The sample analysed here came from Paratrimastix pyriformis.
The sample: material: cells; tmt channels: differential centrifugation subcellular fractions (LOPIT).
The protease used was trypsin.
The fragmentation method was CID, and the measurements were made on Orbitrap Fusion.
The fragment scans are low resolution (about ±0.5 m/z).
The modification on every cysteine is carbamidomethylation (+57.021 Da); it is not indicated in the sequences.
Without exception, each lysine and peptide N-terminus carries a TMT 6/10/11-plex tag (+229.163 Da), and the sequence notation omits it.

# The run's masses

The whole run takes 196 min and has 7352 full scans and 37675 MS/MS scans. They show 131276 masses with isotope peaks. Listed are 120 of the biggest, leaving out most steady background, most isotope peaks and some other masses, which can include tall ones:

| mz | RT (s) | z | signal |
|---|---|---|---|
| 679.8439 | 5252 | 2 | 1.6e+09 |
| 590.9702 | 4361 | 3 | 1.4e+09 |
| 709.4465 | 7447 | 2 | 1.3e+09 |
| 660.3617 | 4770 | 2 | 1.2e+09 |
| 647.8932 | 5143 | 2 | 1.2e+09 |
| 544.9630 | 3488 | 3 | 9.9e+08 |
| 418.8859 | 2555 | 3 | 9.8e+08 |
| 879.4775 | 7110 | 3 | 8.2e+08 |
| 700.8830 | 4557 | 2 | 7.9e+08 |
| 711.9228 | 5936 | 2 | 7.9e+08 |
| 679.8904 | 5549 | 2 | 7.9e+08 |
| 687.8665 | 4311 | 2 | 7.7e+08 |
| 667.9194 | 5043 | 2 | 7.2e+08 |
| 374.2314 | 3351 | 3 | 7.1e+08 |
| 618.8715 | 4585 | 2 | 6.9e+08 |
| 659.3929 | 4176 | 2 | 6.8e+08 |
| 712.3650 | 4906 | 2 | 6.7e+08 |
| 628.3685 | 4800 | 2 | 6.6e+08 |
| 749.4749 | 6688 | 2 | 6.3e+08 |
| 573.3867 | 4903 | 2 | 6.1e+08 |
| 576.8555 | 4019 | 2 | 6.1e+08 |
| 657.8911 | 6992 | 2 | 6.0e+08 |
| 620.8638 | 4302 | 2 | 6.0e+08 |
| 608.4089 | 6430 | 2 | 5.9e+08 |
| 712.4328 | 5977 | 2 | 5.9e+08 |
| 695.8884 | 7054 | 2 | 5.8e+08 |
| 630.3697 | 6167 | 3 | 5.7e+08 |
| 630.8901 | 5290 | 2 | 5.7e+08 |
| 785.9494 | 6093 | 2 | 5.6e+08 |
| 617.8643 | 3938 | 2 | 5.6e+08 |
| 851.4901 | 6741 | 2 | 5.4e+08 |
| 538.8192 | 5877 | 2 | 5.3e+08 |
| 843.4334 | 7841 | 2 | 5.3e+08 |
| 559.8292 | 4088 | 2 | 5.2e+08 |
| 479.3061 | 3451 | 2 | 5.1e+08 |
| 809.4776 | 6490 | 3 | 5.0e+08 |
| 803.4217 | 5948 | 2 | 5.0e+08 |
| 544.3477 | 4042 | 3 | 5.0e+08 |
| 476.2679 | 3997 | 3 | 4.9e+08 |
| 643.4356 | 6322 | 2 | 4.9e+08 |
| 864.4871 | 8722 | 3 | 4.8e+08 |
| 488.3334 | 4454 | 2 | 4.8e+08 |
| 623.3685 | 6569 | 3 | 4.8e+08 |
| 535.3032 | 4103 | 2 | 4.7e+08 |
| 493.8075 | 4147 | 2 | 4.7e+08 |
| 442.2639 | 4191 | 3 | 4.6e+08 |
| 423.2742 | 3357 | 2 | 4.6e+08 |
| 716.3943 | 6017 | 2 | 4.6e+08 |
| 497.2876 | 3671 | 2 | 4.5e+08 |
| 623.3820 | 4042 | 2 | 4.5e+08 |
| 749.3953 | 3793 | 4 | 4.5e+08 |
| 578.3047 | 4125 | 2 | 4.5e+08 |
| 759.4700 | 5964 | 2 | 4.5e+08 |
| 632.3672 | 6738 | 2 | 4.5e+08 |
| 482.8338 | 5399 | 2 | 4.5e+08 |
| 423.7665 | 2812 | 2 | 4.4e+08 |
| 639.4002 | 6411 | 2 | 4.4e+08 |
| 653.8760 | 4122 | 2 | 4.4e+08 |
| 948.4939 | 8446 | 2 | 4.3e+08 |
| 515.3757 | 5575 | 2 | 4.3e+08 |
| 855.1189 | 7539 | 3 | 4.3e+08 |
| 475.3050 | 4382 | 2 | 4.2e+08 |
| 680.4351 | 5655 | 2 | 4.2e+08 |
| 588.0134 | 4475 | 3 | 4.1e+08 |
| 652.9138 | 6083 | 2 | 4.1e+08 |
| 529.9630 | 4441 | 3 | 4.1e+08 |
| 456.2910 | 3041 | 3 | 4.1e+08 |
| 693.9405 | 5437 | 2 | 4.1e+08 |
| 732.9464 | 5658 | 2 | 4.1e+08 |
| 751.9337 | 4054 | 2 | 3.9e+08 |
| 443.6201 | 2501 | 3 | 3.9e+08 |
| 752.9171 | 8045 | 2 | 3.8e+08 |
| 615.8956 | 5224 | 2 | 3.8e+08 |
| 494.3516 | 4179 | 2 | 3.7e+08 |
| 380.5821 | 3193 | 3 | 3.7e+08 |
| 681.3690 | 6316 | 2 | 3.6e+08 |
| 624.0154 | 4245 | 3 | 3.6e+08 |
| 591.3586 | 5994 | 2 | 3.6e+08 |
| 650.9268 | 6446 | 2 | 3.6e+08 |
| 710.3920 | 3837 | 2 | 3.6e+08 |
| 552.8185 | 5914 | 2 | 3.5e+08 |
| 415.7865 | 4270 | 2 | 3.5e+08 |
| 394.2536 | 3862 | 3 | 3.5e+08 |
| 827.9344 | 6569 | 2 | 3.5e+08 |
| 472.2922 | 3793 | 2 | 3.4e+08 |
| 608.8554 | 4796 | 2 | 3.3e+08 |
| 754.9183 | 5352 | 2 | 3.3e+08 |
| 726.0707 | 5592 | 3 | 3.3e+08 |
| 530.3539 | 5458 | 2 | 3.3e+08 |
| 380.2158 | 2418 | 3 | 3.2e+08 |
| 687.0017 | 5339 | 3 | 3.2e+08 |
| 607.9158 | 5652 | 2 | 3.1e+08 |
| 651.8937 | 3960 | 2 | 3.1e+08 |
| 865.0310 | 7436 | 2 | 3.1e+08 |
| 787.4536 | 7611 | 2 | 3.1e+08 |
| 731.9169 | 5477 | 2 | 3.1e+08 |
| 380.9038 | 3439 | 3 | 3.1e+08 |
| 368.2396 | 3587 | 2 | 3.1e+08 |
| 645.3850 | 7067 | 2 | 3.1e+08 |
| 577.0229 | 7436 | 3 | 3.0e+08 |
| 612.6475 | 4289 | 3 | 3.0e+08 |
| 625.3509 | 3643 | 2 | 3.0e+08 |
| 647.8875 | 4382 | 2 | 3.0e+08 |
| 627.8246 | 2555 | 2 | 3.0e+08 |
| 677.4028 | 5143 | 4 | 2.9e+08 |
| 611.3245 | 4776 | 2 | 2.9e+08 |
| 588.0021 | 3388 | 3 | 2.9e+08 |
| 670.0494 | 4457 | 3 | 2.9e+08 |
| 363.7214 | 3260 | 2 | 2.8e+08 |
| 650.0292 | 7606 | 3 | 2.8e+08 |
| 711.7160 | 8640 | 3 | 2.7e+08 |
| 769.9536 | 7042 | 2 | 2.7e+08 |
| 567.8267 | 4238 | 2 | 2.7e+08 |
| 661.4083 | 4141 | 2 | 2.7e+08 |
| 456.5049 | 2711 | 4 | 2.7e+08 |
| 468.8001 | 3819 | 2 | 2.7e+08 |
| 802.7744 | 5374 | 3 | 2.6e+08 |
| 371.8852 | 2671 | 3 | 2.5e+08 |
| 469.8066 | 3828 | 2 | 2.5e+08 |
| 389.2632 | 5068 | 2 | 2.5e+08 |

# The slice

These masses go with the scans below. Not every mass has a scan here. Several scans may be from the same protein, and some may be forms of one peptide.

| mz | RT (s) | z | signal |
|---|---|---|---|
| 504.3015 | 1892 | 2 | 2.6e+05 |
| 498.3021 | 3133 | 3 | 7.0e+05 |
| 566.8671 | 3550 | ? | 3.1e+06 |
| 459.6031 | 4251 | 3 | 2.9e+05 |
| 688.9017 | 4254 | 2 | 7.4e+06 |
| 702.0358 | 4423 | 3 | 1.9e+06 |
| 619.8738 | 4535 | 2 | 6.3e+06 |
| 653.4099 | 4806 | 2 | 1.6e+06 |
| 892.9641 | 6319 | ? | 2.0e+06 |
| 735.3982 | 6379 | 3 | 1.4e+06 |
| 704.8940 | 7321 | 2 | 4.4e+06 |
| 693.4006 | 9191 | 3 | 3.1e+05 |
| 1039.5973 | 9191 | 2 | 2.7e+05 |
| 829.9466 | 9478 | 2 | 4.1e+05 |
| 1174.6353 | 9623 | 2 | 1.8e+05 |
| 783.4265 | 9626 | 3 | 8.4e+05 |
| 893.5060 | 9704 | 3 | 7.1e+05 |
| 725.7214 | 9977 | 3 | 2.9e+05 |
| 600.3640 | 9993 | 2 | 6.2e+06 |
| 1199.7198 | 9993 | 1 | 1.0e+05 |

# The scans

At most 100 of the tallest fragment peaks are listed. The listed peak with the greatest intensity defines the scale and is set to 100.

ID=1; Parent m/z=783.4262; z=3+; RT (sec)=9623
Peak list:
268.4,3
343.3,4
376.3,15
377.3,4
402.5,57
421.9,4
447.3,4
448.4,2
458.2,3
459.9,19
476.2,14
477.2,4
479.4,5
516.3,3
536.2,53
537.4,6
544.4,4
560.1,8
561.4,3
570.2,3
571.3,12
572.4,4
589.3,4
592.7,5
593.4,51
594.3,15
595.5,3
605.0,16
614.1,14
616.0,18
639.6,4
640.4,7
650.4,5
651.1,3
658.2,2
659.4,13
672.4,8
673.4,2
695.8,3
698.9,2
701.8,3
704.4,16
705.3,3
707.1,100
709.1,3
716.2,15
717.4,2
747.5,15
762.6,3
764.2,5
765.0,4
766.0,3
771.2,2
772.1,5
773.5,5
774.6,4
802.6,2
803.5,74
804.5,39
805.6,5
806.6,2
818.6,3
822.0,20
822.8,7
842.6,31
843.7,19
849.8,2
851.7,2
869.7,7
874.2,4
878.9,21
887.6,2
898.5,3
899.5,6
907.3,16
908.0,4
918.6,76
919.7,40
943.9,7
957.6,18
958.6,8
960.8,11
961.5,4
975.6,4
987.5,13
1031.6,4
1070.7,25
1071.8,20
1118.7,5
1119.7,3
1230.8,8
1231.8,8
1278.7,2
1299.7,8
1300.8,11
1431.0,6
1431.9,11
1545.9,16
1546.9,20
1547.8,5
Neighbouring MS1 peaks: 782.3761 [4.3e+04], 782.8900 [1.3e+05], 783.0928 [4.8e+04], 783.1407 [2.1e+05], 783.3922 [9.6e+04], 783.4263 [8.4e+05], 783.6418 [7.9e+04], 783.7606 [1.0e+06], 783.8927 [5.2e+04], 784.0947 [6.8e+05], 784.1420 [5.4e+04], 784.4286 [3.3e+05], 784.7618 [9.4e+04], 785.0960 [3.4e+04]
Fragment ions:
mz,ion
376.3,y1 +K
593.4,y3 +GC
803.5,y5 +PL
402.5,y5^2
918.6,y6 +D
459.9,y6^2
1031.6,y7 +I
1118.7,y8 +S
560.1,y8^2
1278.7,y9 +C
343.3,b1 +L
458.2,b2 +D
571.3,b3 +L
672.4,b4 +T
842.6,b6 +GI
957.6,b7 +D
1070.7,b8 +I
1230.8,b9 +C
616.0,b9^2
659.4,b10^2 +S
716.2,b11^2 +I
1545.9,b12 +D
773.5,b12^2
822.0,b13^2 +P
878.9,b14^2 +L
907.3,b15^2 +G
987.5,b16^2 +C
1299.7,b10-18
707.1,b11-18^2
536.2,b8^2 or y2
377.3,y1 isotope
572.4,b3 isotope
594.3,y3 isotope
673.4,b4 isotope
804.5,y5 isotope
843.7,b6 isotope
919.7,y6 isotope
958.6,b7 isotope
1071.8,b8 isotope
1119.7,y8 isotope
Peptide candidates: {"LDLTGIDICSIDPLGCK": "firm, 99%"}
From: Exosome complex exonuclease RRP44 (PAPYR_4419, A0ABQ8ULG3)

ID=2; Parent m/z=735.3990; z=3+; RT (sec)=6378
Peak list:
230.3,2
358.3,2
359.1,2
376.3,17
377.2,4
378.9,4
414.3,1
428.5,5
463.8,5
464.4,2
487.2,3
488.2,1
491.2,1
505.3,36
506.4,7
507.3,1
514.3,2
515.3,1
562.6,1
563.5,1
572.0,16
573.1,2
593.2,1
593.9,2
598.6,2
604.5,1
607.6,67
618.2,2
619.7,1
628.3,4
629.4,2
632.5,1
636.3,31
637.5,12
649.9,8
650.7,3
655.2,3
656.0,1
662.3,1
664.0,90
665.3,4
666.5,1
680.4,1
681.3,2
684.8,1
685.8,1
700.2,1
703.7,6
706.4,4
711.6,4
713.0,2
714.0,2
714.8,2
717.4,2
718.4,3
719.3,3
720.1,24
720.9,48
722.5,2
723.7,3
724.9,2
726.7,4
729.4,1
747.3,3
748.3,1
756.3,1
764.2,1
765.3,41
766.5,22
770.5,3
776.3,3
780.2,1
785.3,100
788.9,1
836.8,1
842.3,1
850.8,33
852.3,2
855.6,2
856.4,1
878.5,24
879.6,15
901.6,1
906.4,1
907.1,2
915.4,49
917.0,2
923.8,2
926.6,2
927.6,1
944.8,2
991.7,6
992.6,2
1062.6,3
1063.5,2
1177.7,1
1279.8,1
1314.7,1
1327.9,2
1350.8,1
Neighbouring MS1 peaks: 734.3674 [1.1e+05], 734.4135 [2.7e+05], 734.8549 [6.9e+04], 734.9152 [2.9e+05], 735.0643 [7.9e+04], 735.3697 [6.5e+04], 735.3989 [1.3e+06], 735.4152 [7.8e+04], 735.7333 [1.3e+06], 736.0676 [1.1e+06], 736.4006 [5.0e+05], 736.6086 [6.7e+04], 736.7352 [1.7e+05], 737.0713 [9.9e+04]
Fragment ions:
mz,ion
376.3,y1 +K
505.3,y2 +E
636.3,y3 +M
765.3,y4 +E
878.5,y5 +I
991.7,y6 +L
1062.6,y7 +A
628.3,b4
378.9,b5^2 +Q
855.6,b6 +V
428.5,b6^2
463.8,b7^2 +A
514.3,b8^2 +T
572.0,b9^2 +D
607.6,b10^2 +A
664.0,b11^2 +L
720.9,b12^2 +I
785.3,b13^2 +E
850.8,b14^2 +M
915.4,b15^2 +E
377.2,y1 isotope
506.4,y2 isotope
629.4,b4 isotope
879.6,y5 isotope
992.6,y6 isotope
1063.5,y7 isotope
Peptide candidates: {"GFGHQVATDALIEMEK": "firm, 99%"}
From: RNA-splicing ligase RtcB homolog (PAPYR_5177, A0ABQ8UI47)

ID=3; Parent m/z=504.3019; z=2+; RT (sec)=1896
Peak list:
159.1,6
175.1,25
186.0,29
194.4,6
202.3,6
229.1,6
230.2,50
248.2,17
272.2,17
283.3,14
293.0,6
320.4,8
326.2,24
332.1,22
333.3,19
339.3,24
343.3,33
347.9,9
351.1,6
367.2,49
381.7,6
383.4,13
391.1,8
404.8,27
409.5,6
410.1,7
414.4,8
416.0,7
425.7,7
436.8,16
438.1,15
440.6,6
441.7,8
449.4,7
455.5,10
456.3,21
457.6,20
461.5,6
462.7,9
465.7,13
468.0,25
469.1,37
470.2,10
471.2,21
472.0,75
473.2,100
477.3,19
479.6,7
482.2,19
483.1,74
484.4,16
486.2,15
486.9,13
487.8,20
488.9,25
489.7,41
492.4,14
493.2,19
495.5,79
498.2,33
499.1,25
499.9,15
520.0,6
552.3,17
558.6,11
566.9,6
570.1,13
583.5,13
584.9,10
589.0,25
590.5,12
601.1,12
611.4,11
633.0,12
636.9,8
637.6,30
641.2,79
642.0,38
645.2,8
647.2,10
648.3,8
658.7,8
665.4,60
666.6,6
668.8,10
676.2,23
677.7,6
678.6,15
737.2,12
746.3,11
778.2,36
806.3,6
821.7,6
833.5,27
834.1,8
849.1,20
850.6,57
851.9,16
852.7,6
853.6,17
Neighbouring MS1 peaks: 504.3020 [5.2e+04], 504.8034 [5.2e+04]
Fragment ions:
mz,ion
175.1,y1 +R
343.3,y3 +PA
456.3,y4 +L
641.2,y6 +AN
367.2,b1 +H
552.3,b3 +AN
665.4,b4 +L
833.5,b6 +PA
229.1,y2-17
326.2,y3-17
339.3,a1
495.5,prec-18^2
Peptide candidates: {"HANLPAR": "fair, 75%", "another sequence or form": "speculative, 25%"}
From: Uncharacterized protein (PAPYR_5752, A0ABQ8ULG7), if the peptide is right

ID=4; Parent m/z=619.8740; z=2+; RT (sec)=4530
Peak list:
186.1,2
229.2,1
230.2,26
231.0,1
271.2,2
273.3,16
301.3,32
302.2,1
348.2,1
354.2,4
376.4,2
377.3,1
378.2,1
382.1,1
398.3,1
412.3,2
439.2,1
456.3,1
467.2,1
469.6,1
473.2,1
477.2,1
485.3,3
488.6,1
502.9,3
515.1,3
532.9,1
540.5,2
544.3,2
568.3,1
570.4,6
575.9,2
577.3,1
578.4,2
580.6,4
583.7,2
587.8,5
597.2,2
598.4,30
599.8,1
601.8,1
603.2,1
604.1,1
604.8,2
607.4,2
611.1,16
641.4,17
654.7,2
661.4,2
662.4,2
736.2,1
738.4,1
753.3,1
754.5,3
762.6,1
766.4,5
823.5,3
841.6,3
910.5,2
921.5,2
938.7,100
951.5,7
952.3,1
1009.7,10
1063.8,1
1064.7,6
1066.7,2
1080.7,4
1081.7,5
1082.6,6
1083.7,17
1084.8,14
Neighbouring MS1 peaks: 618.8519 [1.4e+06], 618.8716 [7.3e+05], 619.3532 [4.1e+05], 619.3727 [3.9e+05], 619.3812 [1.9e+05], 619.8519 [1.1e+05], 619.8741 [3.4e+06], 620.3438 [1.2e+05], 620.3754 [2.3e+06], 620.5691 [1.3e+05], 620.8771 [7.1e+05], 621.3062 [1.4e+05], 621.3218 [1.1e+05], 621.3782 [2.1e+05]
Fragment ions:
mz,ion
641.4,y6
754.5,y7 +L
841.6,y8 +S
938.7,y9 +P
301.3,b1 +A
485.3,b3 +PS
598.4,b4 +L
766.4,b6 +PA
951.5,b8 +GQ
1064.7,b9 +L
273.3,a1
570.4,a4
611.1,prec-18^2
952.3,b8 isotope
Peptide candidates: {"APSLPAGQLR": "firm, 99%"}
From: Exosome complex exonuclease RRP44 (PAPYR_4419, A0ABQ8ULG3)

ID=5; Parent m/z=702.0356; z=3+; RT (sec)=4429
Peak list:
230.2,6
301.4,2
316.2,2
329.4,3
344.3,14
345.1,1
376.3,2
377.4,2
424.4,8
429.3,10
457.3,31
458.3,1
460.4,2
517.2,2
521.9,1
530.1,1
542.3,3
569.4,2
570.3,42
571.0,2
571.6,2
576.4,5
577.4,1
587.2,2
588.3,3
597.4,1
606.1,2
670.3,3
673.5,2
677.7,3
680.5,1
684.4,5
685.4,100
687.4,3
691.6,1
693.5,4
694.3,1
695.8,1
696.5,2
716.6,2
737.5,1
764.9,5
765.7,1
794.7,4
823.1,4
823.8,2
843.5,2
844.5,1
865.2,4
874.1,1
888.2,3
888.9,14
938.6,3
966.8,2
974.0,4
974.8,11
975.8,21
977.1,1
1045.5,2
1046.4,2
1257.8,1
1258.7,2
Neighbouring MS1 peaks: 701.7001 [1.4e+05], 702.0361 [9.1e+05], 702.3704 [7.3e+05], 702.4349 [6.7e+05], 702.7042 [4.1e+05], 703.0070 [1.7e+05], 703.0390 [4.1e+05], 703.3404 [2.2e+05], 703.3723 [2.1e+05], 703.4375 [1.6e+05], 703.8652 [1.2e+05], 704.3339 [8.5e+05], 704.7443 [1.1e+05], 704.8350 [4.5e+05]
Fragment ions:
mz,ion
376.3,y1 +K
576.4,y3 +AE
424.4,y5^2 +RD
794.7,y13^2
823.1,y14^2 +G
888.9,y15^2 +M
329.4,b1 +V
460.4,b2 +M
843.5,b7
974.8,b8 +M
764.9,b13^2
865.2,b15^2 +AE
673.5,y4-18
577.4,y3 isotope
844.5,b7 isotope
Peptide candidates: {"VMGPTGAMAPDRDAEK": "good, 90%"}
From: Exosome complex exonuclease RRP44 (PAPYR_4419, A0ABQ8ULG3)

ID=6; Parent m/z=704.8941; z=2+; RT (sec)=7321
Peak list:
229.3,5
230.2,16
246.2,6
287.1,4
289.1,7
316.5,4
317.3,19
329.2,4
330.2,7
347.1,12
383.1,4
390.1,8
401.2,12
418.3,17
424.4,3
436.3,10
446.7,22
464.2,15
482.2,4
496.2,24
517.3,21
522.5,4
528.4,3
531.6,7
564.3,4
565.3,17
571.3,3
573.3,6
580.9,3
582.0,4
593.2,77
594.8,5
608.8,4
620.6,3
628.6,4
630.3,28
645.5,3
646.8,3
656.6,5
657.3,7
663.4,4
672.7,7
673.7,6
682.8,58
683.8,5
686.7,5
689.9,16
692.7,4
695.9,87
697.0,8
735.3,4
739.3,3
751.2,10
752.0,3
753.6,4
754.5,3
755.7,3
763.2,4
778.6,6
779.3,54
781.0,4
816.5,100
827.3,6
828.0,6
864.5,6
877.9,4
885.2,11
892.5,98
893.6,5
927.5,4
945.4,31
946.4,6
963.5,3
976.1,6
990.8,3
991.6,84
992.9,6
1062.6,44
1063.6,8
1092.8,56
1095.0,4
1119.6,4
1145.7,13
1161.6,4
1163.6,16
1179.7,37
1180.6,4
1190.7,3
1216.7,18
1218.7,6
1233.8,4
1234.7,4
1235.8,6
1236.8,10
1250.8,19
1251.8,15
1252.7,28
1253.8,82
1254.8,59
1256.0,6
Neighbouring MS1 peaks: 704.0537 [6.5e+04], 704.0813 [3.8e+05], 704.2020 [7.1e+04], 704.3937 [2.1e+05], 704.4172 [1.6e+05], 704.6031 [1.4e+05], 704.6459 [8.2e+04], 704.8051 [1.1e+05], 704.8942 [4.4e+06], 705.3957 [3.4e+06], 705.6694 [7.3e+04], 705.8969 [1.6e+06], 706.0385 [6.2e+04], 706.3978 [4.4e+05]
Fragment ions:
mz,ion
246.2,y2 +AR
347.1,y3 +T
418.3,y4 +A
517.3,y5 +V
630.3,y6 +L
816.5,y7 +W
945.4,y8 +E
1092.8,y9 +F
317.3,b1 +S
464.2,b2 +F
593.2,b3 +E
779.3,b4 +W
892.5,b5 +L
991.6,b6 +V
1062.6,b7 +A
1163.6,b8 +T
329.2,y3-18
330.2,y3-17
401.2,y4-17
927.5,y8-18
1145.7,b8-18
1216.7,b9-18
289.1,a1
436.3,a2
565.3,a3
695.9,prec-18^2
893.6,b5 isotope
946.4,y8 isotope
1063.6,b7 isotope
Peptide candidates: {"SFEWLVATAR": "firm, 99%"}
From: Exosome complex exonuclease RRP44 (PAPYR_4419, A0ABQ8ULG3)

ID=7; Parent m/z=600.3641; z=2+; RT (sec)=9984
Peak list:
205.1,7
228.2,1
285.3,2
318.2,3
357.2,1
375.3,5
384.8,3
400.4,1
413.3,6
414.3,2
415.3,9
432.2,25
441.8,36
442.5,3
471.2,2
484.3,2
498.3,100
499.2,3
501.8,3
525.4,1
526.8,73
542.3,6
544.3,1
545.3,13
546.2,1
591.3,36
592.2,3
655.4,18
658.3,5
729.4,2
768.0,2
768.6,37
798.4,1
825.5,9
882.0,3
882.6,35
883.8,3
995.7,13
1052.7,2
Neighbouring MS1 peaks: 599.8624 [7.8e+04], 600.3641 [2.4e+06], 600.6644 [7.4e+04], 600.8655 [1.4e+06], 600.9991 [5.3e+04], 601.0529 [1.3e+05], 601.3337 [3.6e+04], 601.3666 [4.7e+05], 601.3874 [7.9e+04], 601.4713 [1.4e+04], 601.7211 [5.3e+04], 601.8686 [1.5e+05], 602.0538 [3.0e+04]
Fragment ions:
mz,ion
205.1,y2 +GE
318.2,y3 +L
375.3,y4 +G
432.2,y5 +G
545.3,y6 +L
658.3,y7 +L
542.3,b4
655.4,b5 +L
768.6,b6 +L
825.5,b7 +G
882.6,b8 +G
995.7,b9 +L
1052.7,b10 +G
357.2,y4-18
591.3,prec-18^2
546.2,y6 isotope
883.8,b8 isotope
Peptide candidates: {"GLAALLGGLGE": "firm, 99%"}
From: Mitochondrial import inner membrane translocase subunit TIM22 (PAPYR_9, M4QSK9)

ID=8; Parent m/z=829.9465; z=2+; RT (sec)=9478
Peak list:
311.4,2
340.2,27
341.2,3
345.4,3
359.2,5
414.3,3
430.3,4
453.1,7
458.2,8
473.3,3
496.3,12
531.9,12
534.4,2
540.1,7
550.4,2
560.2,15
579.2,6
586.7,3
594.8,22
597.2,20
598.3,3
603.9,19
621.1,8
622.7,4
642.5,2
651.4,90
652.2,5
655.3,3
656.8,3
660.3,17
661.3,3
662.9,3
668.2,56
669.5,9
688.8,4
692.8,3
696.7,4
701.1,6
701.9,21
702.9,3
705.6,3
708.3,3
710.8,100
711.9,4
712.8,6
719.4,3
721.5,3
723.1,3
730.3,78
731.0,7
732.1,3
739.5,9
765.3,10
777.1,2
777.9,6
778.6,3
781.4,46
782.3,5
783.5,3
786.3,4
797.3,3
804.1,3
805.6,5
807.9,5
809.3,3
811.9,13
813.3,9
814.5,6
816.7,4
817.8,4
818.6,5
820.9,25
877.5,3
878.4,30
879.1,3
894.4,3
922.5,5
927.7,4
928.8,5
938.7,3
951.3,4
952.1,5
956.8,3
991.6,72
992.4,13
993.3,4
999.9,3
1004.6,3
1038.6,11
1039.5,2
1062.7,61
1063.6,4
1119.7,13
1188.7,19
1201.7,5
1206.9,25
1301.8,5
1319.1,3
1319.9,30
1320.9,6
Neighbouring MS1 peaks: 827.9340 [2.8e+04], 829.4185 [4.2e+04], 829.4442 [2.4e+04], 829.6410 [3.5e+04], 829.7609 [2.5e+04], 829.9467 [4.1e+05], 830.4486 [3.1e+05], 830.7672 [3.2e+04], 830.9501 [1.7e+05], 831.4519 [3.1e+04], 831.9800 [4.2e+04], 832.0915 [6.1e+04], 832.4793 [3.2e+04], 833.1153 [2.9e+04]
Fragment ions:
mz,ion
340.2,y3 +TGY
453.1,y4 +I
597.2,y6 +GS
668.2,y7 +A
781.4,y8 +I
894.4,y9 +L
1038.6,y11 +SG
1201.7,y12 +Y
458.2,b2 +DI
708.3,b4 +YS
765.3,b5 +G
878.4,b6 +L
991.6,b7 +I
1062.7,b8 +A
1119.7,b9 +G
1206.9,b10 +S
1319.9,b11 +I
1188.7,b10-18
1301.8,b11-18
430.3,a2
820.9,prec-18^2
598.3,y6 isotope
782.3,y8 isotope
992.4,b7 isotope
1039.5,y11 isotope
1063.6,b8 isotope
1320.9,b11 isotope
Peptide candidates: {"DIYSGLIAGSITGY": "firm, 99%"}
From: Mitochondrial import inner membrane translocase subunit TIM22 (PAPYR_9, M4QSK9)

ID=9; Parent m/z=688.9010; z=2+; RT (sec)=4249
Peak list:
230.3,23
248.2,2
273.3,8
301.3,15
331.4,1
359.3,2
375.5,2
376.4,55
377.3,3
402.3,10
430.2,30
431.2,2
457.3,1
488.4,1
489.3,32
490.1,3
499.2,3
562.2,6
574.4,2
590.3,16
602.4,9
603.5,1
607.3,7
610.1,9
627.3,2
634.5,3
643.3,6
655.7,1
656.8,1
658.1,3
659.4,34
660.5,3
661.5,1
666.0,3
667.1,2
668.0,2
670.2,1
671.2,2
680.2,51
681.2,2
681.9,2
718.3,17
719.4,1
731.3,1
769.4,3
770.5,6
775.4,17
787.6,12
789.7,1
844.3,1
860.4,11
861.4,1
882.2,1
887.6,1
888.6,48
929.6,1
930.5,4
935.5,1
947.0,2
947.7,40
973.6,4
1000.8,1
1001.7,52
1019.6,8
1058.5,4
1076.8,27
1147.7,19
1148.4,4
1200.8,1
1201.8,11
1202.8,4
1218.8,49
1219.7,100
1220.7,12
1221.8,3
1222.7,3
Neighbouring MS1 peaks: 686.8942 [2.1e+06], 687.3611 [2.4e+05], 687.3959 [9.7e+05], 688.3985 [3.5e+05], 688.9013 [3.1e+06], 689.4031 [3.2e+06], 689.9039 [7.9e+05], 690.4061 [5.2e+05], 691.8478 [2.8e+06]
Fragment ions:
mz,ion
376.4,y1 +K
489.3,y2 +I
602.4,y3 +L
659.4,y4 +G
787.6,y5 +Q
947.7,y6 +C
1076.8,y7 +E
301.3,b1 +A
430.2,b2 +E
590.3,b3 +C
718.3,b4 +Q
775.4,b5 +G
888.6,b6 +L
1001.7,b7 +I
770.5,y5-17
930.5,y6-17
1058.5,y7-18
273.3,a1
402.3,a2
562.2,a3
860.4,a6
973.6,a7
680.2,prec-18^2
377.3,y1 isotope
431.2,b2 isotope
490.1,y2 isotope
603.5,y3 isotope
660.5,y4 isotope
719.4,b4 isotope
Peptide candidates: {"AECQGLIK": "firm, 99%"}
From: Mitochondrial import inner membrane translocase subunit TIM22 (PAPYR_9, M4QSK9)

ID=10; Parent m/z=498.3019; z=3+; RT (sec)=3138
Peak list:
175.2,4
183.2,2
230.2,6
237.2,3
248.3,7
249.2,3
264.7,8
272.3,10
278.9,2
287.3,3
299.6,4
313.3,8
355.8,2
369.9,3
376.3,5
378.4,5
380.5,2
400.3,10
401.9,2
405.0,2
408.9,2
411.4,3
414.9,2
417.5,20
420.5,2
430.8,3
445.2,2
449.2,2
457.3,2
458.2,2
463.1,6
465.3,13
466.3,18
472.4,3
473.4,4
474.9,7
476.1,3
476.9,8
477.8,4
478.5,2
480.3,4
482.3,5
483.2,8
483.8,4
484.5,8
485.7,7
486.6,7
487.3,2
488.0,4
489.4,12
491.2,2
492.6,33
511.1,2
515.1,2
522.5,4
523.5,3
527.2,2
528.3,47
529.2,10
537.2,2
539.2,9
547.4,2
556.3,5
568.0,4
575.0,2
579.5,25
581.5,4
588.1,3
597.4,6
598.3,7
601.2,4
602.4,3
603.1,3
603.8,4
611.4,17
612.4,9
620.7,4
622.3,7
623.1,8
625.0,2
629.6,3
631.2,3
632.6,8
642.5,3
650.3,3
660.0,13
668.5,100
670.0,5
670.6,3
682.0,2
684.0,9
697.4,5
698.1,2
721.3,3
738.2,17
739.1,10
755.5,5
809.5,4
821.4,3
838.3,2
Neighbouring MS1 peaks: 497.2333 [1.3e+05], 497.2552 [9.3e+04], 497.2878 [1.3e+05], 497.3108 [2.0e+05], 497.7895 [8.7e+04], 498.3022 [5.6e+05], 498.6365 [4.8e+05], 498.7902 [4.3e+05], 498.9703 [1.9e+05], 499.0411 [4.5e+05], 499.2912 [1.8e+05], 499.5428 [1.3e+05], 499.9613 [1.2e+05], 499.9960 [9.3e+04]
Fragment ions:
mz,ion
175.2,y1 +R
272.3,y2 +P
556.3,y4 +QR
755.5,y6 +AQ
400.3,b2 +GL
528.3,b3 +Q
809.5,b6 +PLA
611.4,b9^2 +QQR
660.0,b10^2 +P
492.6,prec-18^3
529.2,b3 isotope
Peptide candidates: {"GLQPLAQQRPR": "firm, 99%"}
From: Uncharacterized protein (PAPYR_5752, A0ABQ8ULG7)

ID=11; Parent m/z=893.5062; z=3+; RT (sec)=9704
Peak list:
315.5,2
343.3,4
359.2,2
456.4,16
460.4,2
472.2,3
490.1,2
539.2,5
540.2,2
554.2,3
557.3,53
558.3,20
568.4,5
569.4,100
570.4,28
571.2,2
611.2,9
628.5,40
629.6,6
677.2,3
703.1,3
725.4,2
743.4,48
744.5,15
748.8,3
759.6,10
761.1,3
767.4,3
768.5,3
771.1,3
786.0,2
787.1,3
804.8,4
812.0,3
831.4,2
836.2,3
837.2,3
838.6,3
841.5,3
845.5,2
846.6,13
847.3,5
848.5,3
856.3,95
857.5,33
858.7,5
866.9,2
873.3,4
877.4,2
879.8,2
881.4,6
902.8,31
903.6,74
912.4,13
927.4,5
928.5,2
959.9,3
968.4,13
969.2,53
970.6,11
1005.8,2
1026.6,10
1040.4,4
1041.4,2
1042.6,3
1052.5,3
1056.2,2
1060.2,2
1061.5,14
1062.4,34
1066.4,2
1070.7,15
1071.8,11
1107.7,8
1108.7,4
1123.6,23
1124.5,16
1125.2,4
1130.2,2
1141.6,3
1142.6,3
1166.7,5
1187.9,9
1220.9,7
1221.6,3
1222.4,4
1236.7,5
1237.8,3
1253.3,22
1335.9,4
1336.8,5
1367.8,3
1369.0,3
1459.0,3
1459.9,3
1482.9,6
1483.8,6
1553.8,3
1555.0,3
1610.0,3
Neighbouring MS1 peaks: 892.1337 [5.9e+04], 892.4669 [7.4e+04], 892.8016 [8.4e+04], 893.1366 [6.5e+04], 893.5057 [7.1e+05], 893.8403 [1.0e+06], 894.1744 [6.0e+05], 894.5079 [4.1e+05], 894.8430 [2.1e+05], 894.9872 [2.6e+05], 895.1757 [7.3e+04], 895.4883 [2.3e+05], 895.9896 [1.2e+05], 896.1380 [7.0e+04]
Fragment ions:
mz,ion
359.2,y3 +AIR
460.4,y4 +T
557.3,y5 +P
628.5,y6 +A
743.4,y7 +D
856.3,y8 +I
1070.7,y10 +TI
343.3,b1 +I
456.4,b2 +L
569.4,b3 +L
1107.7,b8
1220.9,b9 +I
1335.9,b10 +D
912.4,b14^2
968.4,b15^2 +I
1061.5,b17^2 +DA
725.4,y7-18
846.6,b13-18^2
902.8,b14-18^2
611.2,y6-17 or b9^2
558.3,y5 isotope
570.4,b3 isotope
629.6,y6 isotope
744.5,y7 isotope
1071.8,y10 isotope
1108.7,b8 isotope
Peptide candidates: {"ILLPPESQIDCLTIIDAPTAIR": "firm, 99%"}
From: Exosome complex exonuclease RRP44 (PAPYR_4419, A0ABQ8ULG3)

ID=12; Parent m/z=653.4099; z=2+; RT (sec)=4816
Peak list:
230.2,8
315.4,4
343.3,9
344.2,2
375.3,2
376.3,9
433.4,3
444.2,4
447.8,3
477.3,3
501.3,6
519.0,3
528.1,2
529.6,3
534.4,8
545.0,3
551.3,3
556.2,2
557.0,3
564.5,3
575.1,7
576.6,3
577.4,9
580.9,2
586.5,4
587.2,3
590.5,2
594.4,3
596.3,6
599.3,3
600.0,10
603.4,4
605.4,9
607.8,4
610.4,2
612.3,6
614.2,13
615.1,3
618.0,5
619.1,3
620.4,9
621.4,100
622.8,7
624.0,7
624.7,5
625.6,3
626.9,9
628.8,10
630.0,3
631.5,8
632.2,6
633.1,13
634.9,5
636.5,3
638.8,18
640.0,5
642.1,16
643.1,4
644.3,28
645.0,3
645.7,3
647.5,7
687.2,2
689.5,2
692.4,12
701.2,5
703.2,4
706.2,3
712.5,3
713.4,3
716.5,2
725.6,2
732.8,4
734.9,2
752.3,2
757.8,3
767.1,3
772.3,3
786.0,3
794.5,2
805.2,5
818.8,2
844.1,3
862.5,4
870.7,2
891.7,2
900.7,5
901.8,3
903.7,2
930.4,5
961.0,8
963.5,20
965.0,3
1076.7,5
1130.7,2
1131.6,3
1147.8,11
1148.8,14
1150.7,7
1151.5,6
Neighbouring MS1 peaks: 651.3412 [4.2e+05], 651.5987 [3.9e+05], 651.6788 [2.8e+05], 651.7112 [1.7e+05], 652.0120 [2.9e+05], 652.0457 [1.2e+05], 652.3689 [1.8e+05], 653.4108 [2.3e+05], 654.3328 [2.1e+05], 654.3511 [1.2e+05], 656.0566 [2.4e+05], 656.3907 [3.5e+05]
Fragment ions:
mz,ion
376.3,y1 +K
477.3,y2 +T
534.4,y3 +G
605.4,y4 +A
692.4,y5 +S
862.5,y7 +GL
963.5,y8 +T
343.3,b1 +L
444.2,b2 +T
501.3,b3 +G
596.3,b4-18
644.3,prec-18^2
Peptide candidates: {"LTGLSAGTK": "firm, 99%"}
From: Cadherin-like beta-sandwich-like domain-containing protein (PAPYR_7943, A0ABQ8UBR7)

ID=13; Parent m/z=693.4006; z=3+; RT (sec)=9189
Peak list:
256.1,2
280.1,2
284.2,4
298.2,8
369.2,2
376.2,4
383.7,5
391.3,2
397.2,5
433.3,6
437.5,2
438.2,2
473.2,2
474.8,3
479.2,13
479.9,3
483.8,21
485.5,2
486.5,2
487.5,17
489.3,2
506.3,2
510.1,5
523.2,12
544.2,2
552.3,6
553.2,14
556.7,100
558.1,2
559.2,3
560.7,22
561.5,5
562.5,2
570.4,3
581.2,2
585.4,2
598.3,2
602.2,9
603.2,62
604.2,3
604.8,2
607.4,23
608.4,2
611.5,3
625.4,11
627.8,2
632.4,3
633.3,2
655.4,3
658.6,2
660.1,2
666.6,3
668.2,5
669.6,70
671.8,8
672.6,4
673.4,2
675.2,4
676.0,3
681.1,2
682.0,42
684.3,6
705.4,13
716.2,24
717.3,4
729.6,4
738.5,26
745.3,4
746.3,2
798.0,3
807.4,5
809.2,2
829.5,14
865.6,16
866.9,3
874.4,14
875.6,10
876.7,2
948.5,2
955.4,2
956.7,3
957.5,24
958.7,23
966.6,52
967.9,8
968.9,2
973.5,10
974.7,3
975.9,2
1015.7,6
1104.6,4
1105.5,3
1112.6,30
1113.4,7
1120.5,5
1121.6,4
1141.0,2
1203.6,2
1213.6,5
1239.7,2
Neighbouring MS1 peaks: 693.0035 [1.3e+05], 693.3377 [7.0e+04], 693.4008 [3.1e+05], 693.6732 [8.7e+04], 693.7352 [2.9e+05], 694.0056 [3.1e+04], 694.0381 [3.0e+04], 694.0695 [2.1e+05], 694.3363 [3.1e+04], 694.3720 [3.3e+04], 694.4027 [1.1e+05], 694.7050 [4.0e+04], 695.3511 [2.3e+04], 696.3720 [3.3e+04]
Fragment ions:
mz,ion
603.2,y5
716.2,y6 +I
829.5,y7 +I
1015.7,y8 +W
1112.6,y9 +P
556.7,y9^2
1213.6,y10 +T
607.4,y10^2
705.4,y12^2 +PV
570.4,b4
669.6,b5 +V
865.6,b7 +PV
966.6,b8 +T
483.8,b8^2
625.4,b10^2 +PW
682.0,b11^2 +I
738.5,b12^2 or a6
604.2,y5 isotope
717.3,y6 isotope
1113.4,y9 isotope
Peptide candidates: {"VLAGVPVTPWIIPDSER": "firm, 99%"}
From: Exosome complex exonuclease RRP44 (PAPYR_4419, A0ABQ8ULG3)

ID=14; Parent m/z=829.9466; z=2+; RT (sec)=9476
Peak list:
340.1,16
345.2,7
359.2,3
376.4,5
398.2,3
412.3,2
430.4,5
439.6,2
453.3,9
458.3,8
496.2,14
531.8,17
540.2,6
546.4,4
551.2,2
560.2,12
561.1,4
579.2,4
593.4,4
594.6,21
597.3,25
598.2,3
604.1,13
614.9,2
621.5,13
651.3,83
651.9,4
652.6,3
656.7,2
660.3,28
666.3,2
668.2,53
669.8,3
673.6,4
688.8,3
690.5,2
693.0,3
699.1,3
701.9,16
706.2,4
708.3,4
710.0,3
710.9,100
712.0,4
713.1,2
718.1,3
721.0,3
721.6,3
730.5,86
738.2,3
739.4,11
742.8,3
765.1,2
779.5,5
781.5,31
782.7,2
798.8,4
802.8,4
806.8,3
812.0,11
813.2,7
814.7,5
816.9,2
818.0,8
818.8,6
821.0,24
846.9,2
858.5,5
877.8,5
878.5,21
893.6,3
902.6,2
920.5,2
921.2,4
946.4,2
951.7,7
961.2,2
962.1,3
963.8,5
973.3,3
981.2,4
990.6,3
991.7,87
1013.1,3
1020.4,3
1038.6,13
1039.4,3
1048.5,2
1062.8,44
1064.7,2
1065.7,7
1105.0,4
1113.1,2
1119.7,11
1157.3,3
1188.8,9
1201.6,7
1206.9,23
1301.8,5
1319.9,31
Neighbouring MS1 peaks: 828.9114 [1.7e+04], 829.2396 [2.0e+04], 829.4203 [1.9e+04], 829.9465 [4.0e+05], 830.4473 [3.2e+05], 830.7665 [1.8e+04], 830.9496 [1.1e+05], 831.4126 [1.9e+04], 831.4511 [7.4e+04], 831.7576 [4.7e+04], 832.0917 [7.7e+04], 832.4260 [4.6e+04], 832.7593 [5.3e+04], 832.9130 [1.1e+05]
The same precursor as scan 8 and at about the same time. Recurring here: scan 8's b11, y3, y4, y6, y7, y8, y11 and y12.
Fragment ions:
mz,ion
340.1,y3 +TGY
453.3,y4 +I
597.3,y6 +GS
668.2,y7 +A
781.5,y8 +I
951.7,y10 +GL
1038.6,y11 +S
1201.6,y12 +Y
345.2,b1 +D
458.3,b2 +I
621.5,b3 +Y
878.5,b6 +SGL
991.7,b7 +I
1062.8,b8 +A
1119.7,b9 +G
1206.9,b10 +S
1319.9,b11 +I
690.5,b4-18
1188.8,b10-18
1301.8,b11-18
430.4,a2
593.4,a3
821.0,prec-18^2
598.2,y6 isotope
782.7,y8 isotope
1039.4,y11 isotope
Peptide candidates: {"DIYSGLIAGSITGY": "firm, 99%"}
From: Mitochondrial import inner membrane translocase subunit TIM22 (PAPYR_9, M4QSK9)

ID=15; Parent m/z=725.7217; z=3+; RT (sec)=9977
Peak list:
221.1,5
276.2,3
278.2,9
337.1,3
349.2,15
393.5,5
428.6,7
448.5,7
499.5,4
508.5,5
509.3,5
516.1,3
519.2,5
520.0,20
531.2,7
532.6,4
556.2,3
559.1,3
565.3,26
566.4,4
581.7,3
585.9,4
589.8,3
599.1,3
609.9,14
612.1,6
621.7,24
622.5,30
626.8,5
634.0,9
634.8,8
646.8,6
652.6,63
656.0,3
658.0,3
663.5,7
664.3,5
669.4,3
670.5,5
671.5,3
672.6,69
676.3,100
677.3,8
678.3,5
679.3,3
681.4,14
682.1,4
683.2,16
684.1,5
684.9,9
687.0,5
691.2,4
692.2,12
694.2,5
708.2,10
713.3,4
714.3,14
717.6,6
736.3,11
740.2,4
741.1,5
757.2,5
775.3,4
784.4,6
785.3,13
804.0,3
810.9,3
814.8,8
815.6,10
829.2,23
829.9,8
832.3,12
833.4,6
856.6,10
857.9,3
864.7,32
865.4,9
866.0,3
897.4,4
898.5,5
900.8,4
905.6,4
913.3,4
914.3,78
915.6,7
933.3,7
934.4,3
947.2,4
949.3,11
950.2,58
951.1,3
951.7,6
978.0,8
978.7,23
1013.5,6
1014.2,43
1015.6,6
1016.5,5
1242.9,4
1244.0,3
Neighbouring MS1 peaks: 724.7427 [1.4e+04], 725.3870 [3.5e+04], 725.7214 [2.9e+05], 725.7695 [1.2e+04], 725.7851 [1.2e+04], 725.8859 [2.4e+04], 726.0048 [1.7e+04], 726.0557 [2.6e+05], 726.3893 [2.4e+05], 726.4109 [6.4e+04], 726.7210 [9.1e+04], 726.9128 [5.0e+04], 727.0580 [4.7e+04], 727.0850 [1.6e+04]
Fragment ions:
mz,ion
221.1,y2 +AM
278.2,y3 +G
349.2,y4 +A
519.2,y6 +AV
775.3,y9 +ANA
832.3,y10 +G
785.3,b6
856.6,b7 +A
565.3,b9^2 +CL
621.7,b10^2 +I
672.6,b11^2 +T
736.3,b13^2 +GA
829.2,b15^2 +NA
864.7,b16^2 +A
914.3,b17^2 +V
978.0,b19^2 +AG
833.4,y10 isotope
Peptide candidates: {"ASQVGLACLITGANAAVAGAM": "good, 90%"}
From: Mitochondrial import inner membrane translocase subunit TIM22 (PAPYR_9, M4QSK9)

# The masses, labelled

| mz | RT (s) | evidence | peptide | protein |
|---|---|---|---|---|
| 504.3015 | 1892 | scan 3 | HANLPAR (uncertain) | Uncharacterized protein (A0ABQ8ULG7), if the peptide is right |
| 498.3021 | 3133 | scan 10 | GLQPLAQQRPR | Uncharacterized protein (A0ABQ8ULG7) |
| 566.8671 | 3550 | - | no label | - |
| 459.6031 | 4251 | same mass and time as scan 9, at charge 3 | AECQGLIK | Mitochondrial import inner membrane translocase subunit TIM22 (M4QSK9) |
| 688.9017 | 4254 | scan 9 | AECQGLIK | Mitochondrial import inner membrane translocase subunit TIM22 (M4QSK9) |
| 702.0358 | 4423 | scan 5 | VMGPTGAMAPDRDAEK | Exosome complex exonuclease RRP44 (A0ABQ8ULG3) |
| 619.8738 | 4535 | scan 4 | APSLPAGQLR | Exosome complex exonuclease RRP44 (A0ABQ8ULG3) |
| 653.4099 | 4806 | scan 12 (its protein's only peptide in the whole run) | LTGLSAGTK | Cadherin-like beta-sandwich-like domain-containing protein (A0ABQ8UBR7) (rests on one peptide) |
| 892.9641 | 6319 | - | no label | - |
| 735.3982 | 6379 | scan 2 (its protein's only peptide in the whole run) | GFGHQVATDALIEMEK | RNA-splicing ligase RtcB homolog (A0ABQ8UI47) (rests on one peptide) |
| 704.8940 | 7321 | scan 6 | SFEWLVATAR | Exosome complex exonuclease RRP44 (A0ABQ8ULG3) |
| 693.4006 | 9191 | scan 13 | VLAGVPVTPWIIPDSER | Exosome complex exonuclease RRP44 (A0ABQ8ULG3) |
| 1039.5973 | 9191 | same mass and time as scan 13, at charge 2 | VLAGVPVTPWIIPDSER | Exosome complex exonuclease RRP44 (A0ABQ8ULG3) |
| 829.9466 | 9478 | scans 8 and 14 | DIYSGLIAGSITGY | Mitochondrial import inner membrane translocase subunit TIM22 (M4QSK9) |
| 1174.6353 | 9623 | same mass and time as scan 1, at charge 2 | LDLTGIDICSIDPLGCK | Exosome complex exonuclease RRP44 (A0ABQ8ULG3) |
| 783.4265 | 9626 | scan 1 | LDLTGIDICSIDPLGCK | Exosome complex exonuclease RRP44 (A0ABQ8ULG3) |
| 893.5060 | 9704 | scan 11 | ILLPPESQIDCLTIIDAPTAIR | Exosome complex exonuclease RRP44 (A0ABQ8ULG3) |
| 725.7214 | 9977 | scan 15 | ASQVGLACLITGANAAVAGAM | Mitochondrial import inner membrane translocase subunit TIM22 (M4QSK9) |
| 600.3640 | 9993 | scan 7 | GLAALLGGLGE | Mitochondrial import inner membrane translocase subunit TIM22 (M4QSK9) |
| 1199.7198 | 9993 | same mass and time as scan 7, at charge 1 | GLAALLGGLGE | Mitochondrial import inner membrane translocase subunit TIM22 (M4QSK9) |

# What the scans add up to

- Scans 1, 4, 5, 6, 11 and 13: 6 peptides of Exosome complex exonuclease RRP44 (PAPYR_4419, A0ABQ8ULG3). These scans cover residues 52-73, 452-461, 511-526, 548-564, 568-584 and 798-807 of its 1204 residues.
- Scans 7, 8, 9, 14 and 15: 4 peptides of Mitochondrial import inner membrane translocase subunit TIM22 (PAPYR_9, M4QSK9). These scans cover residues 7-14, 16-36, 94-107 and 159-169 of its 169 residues.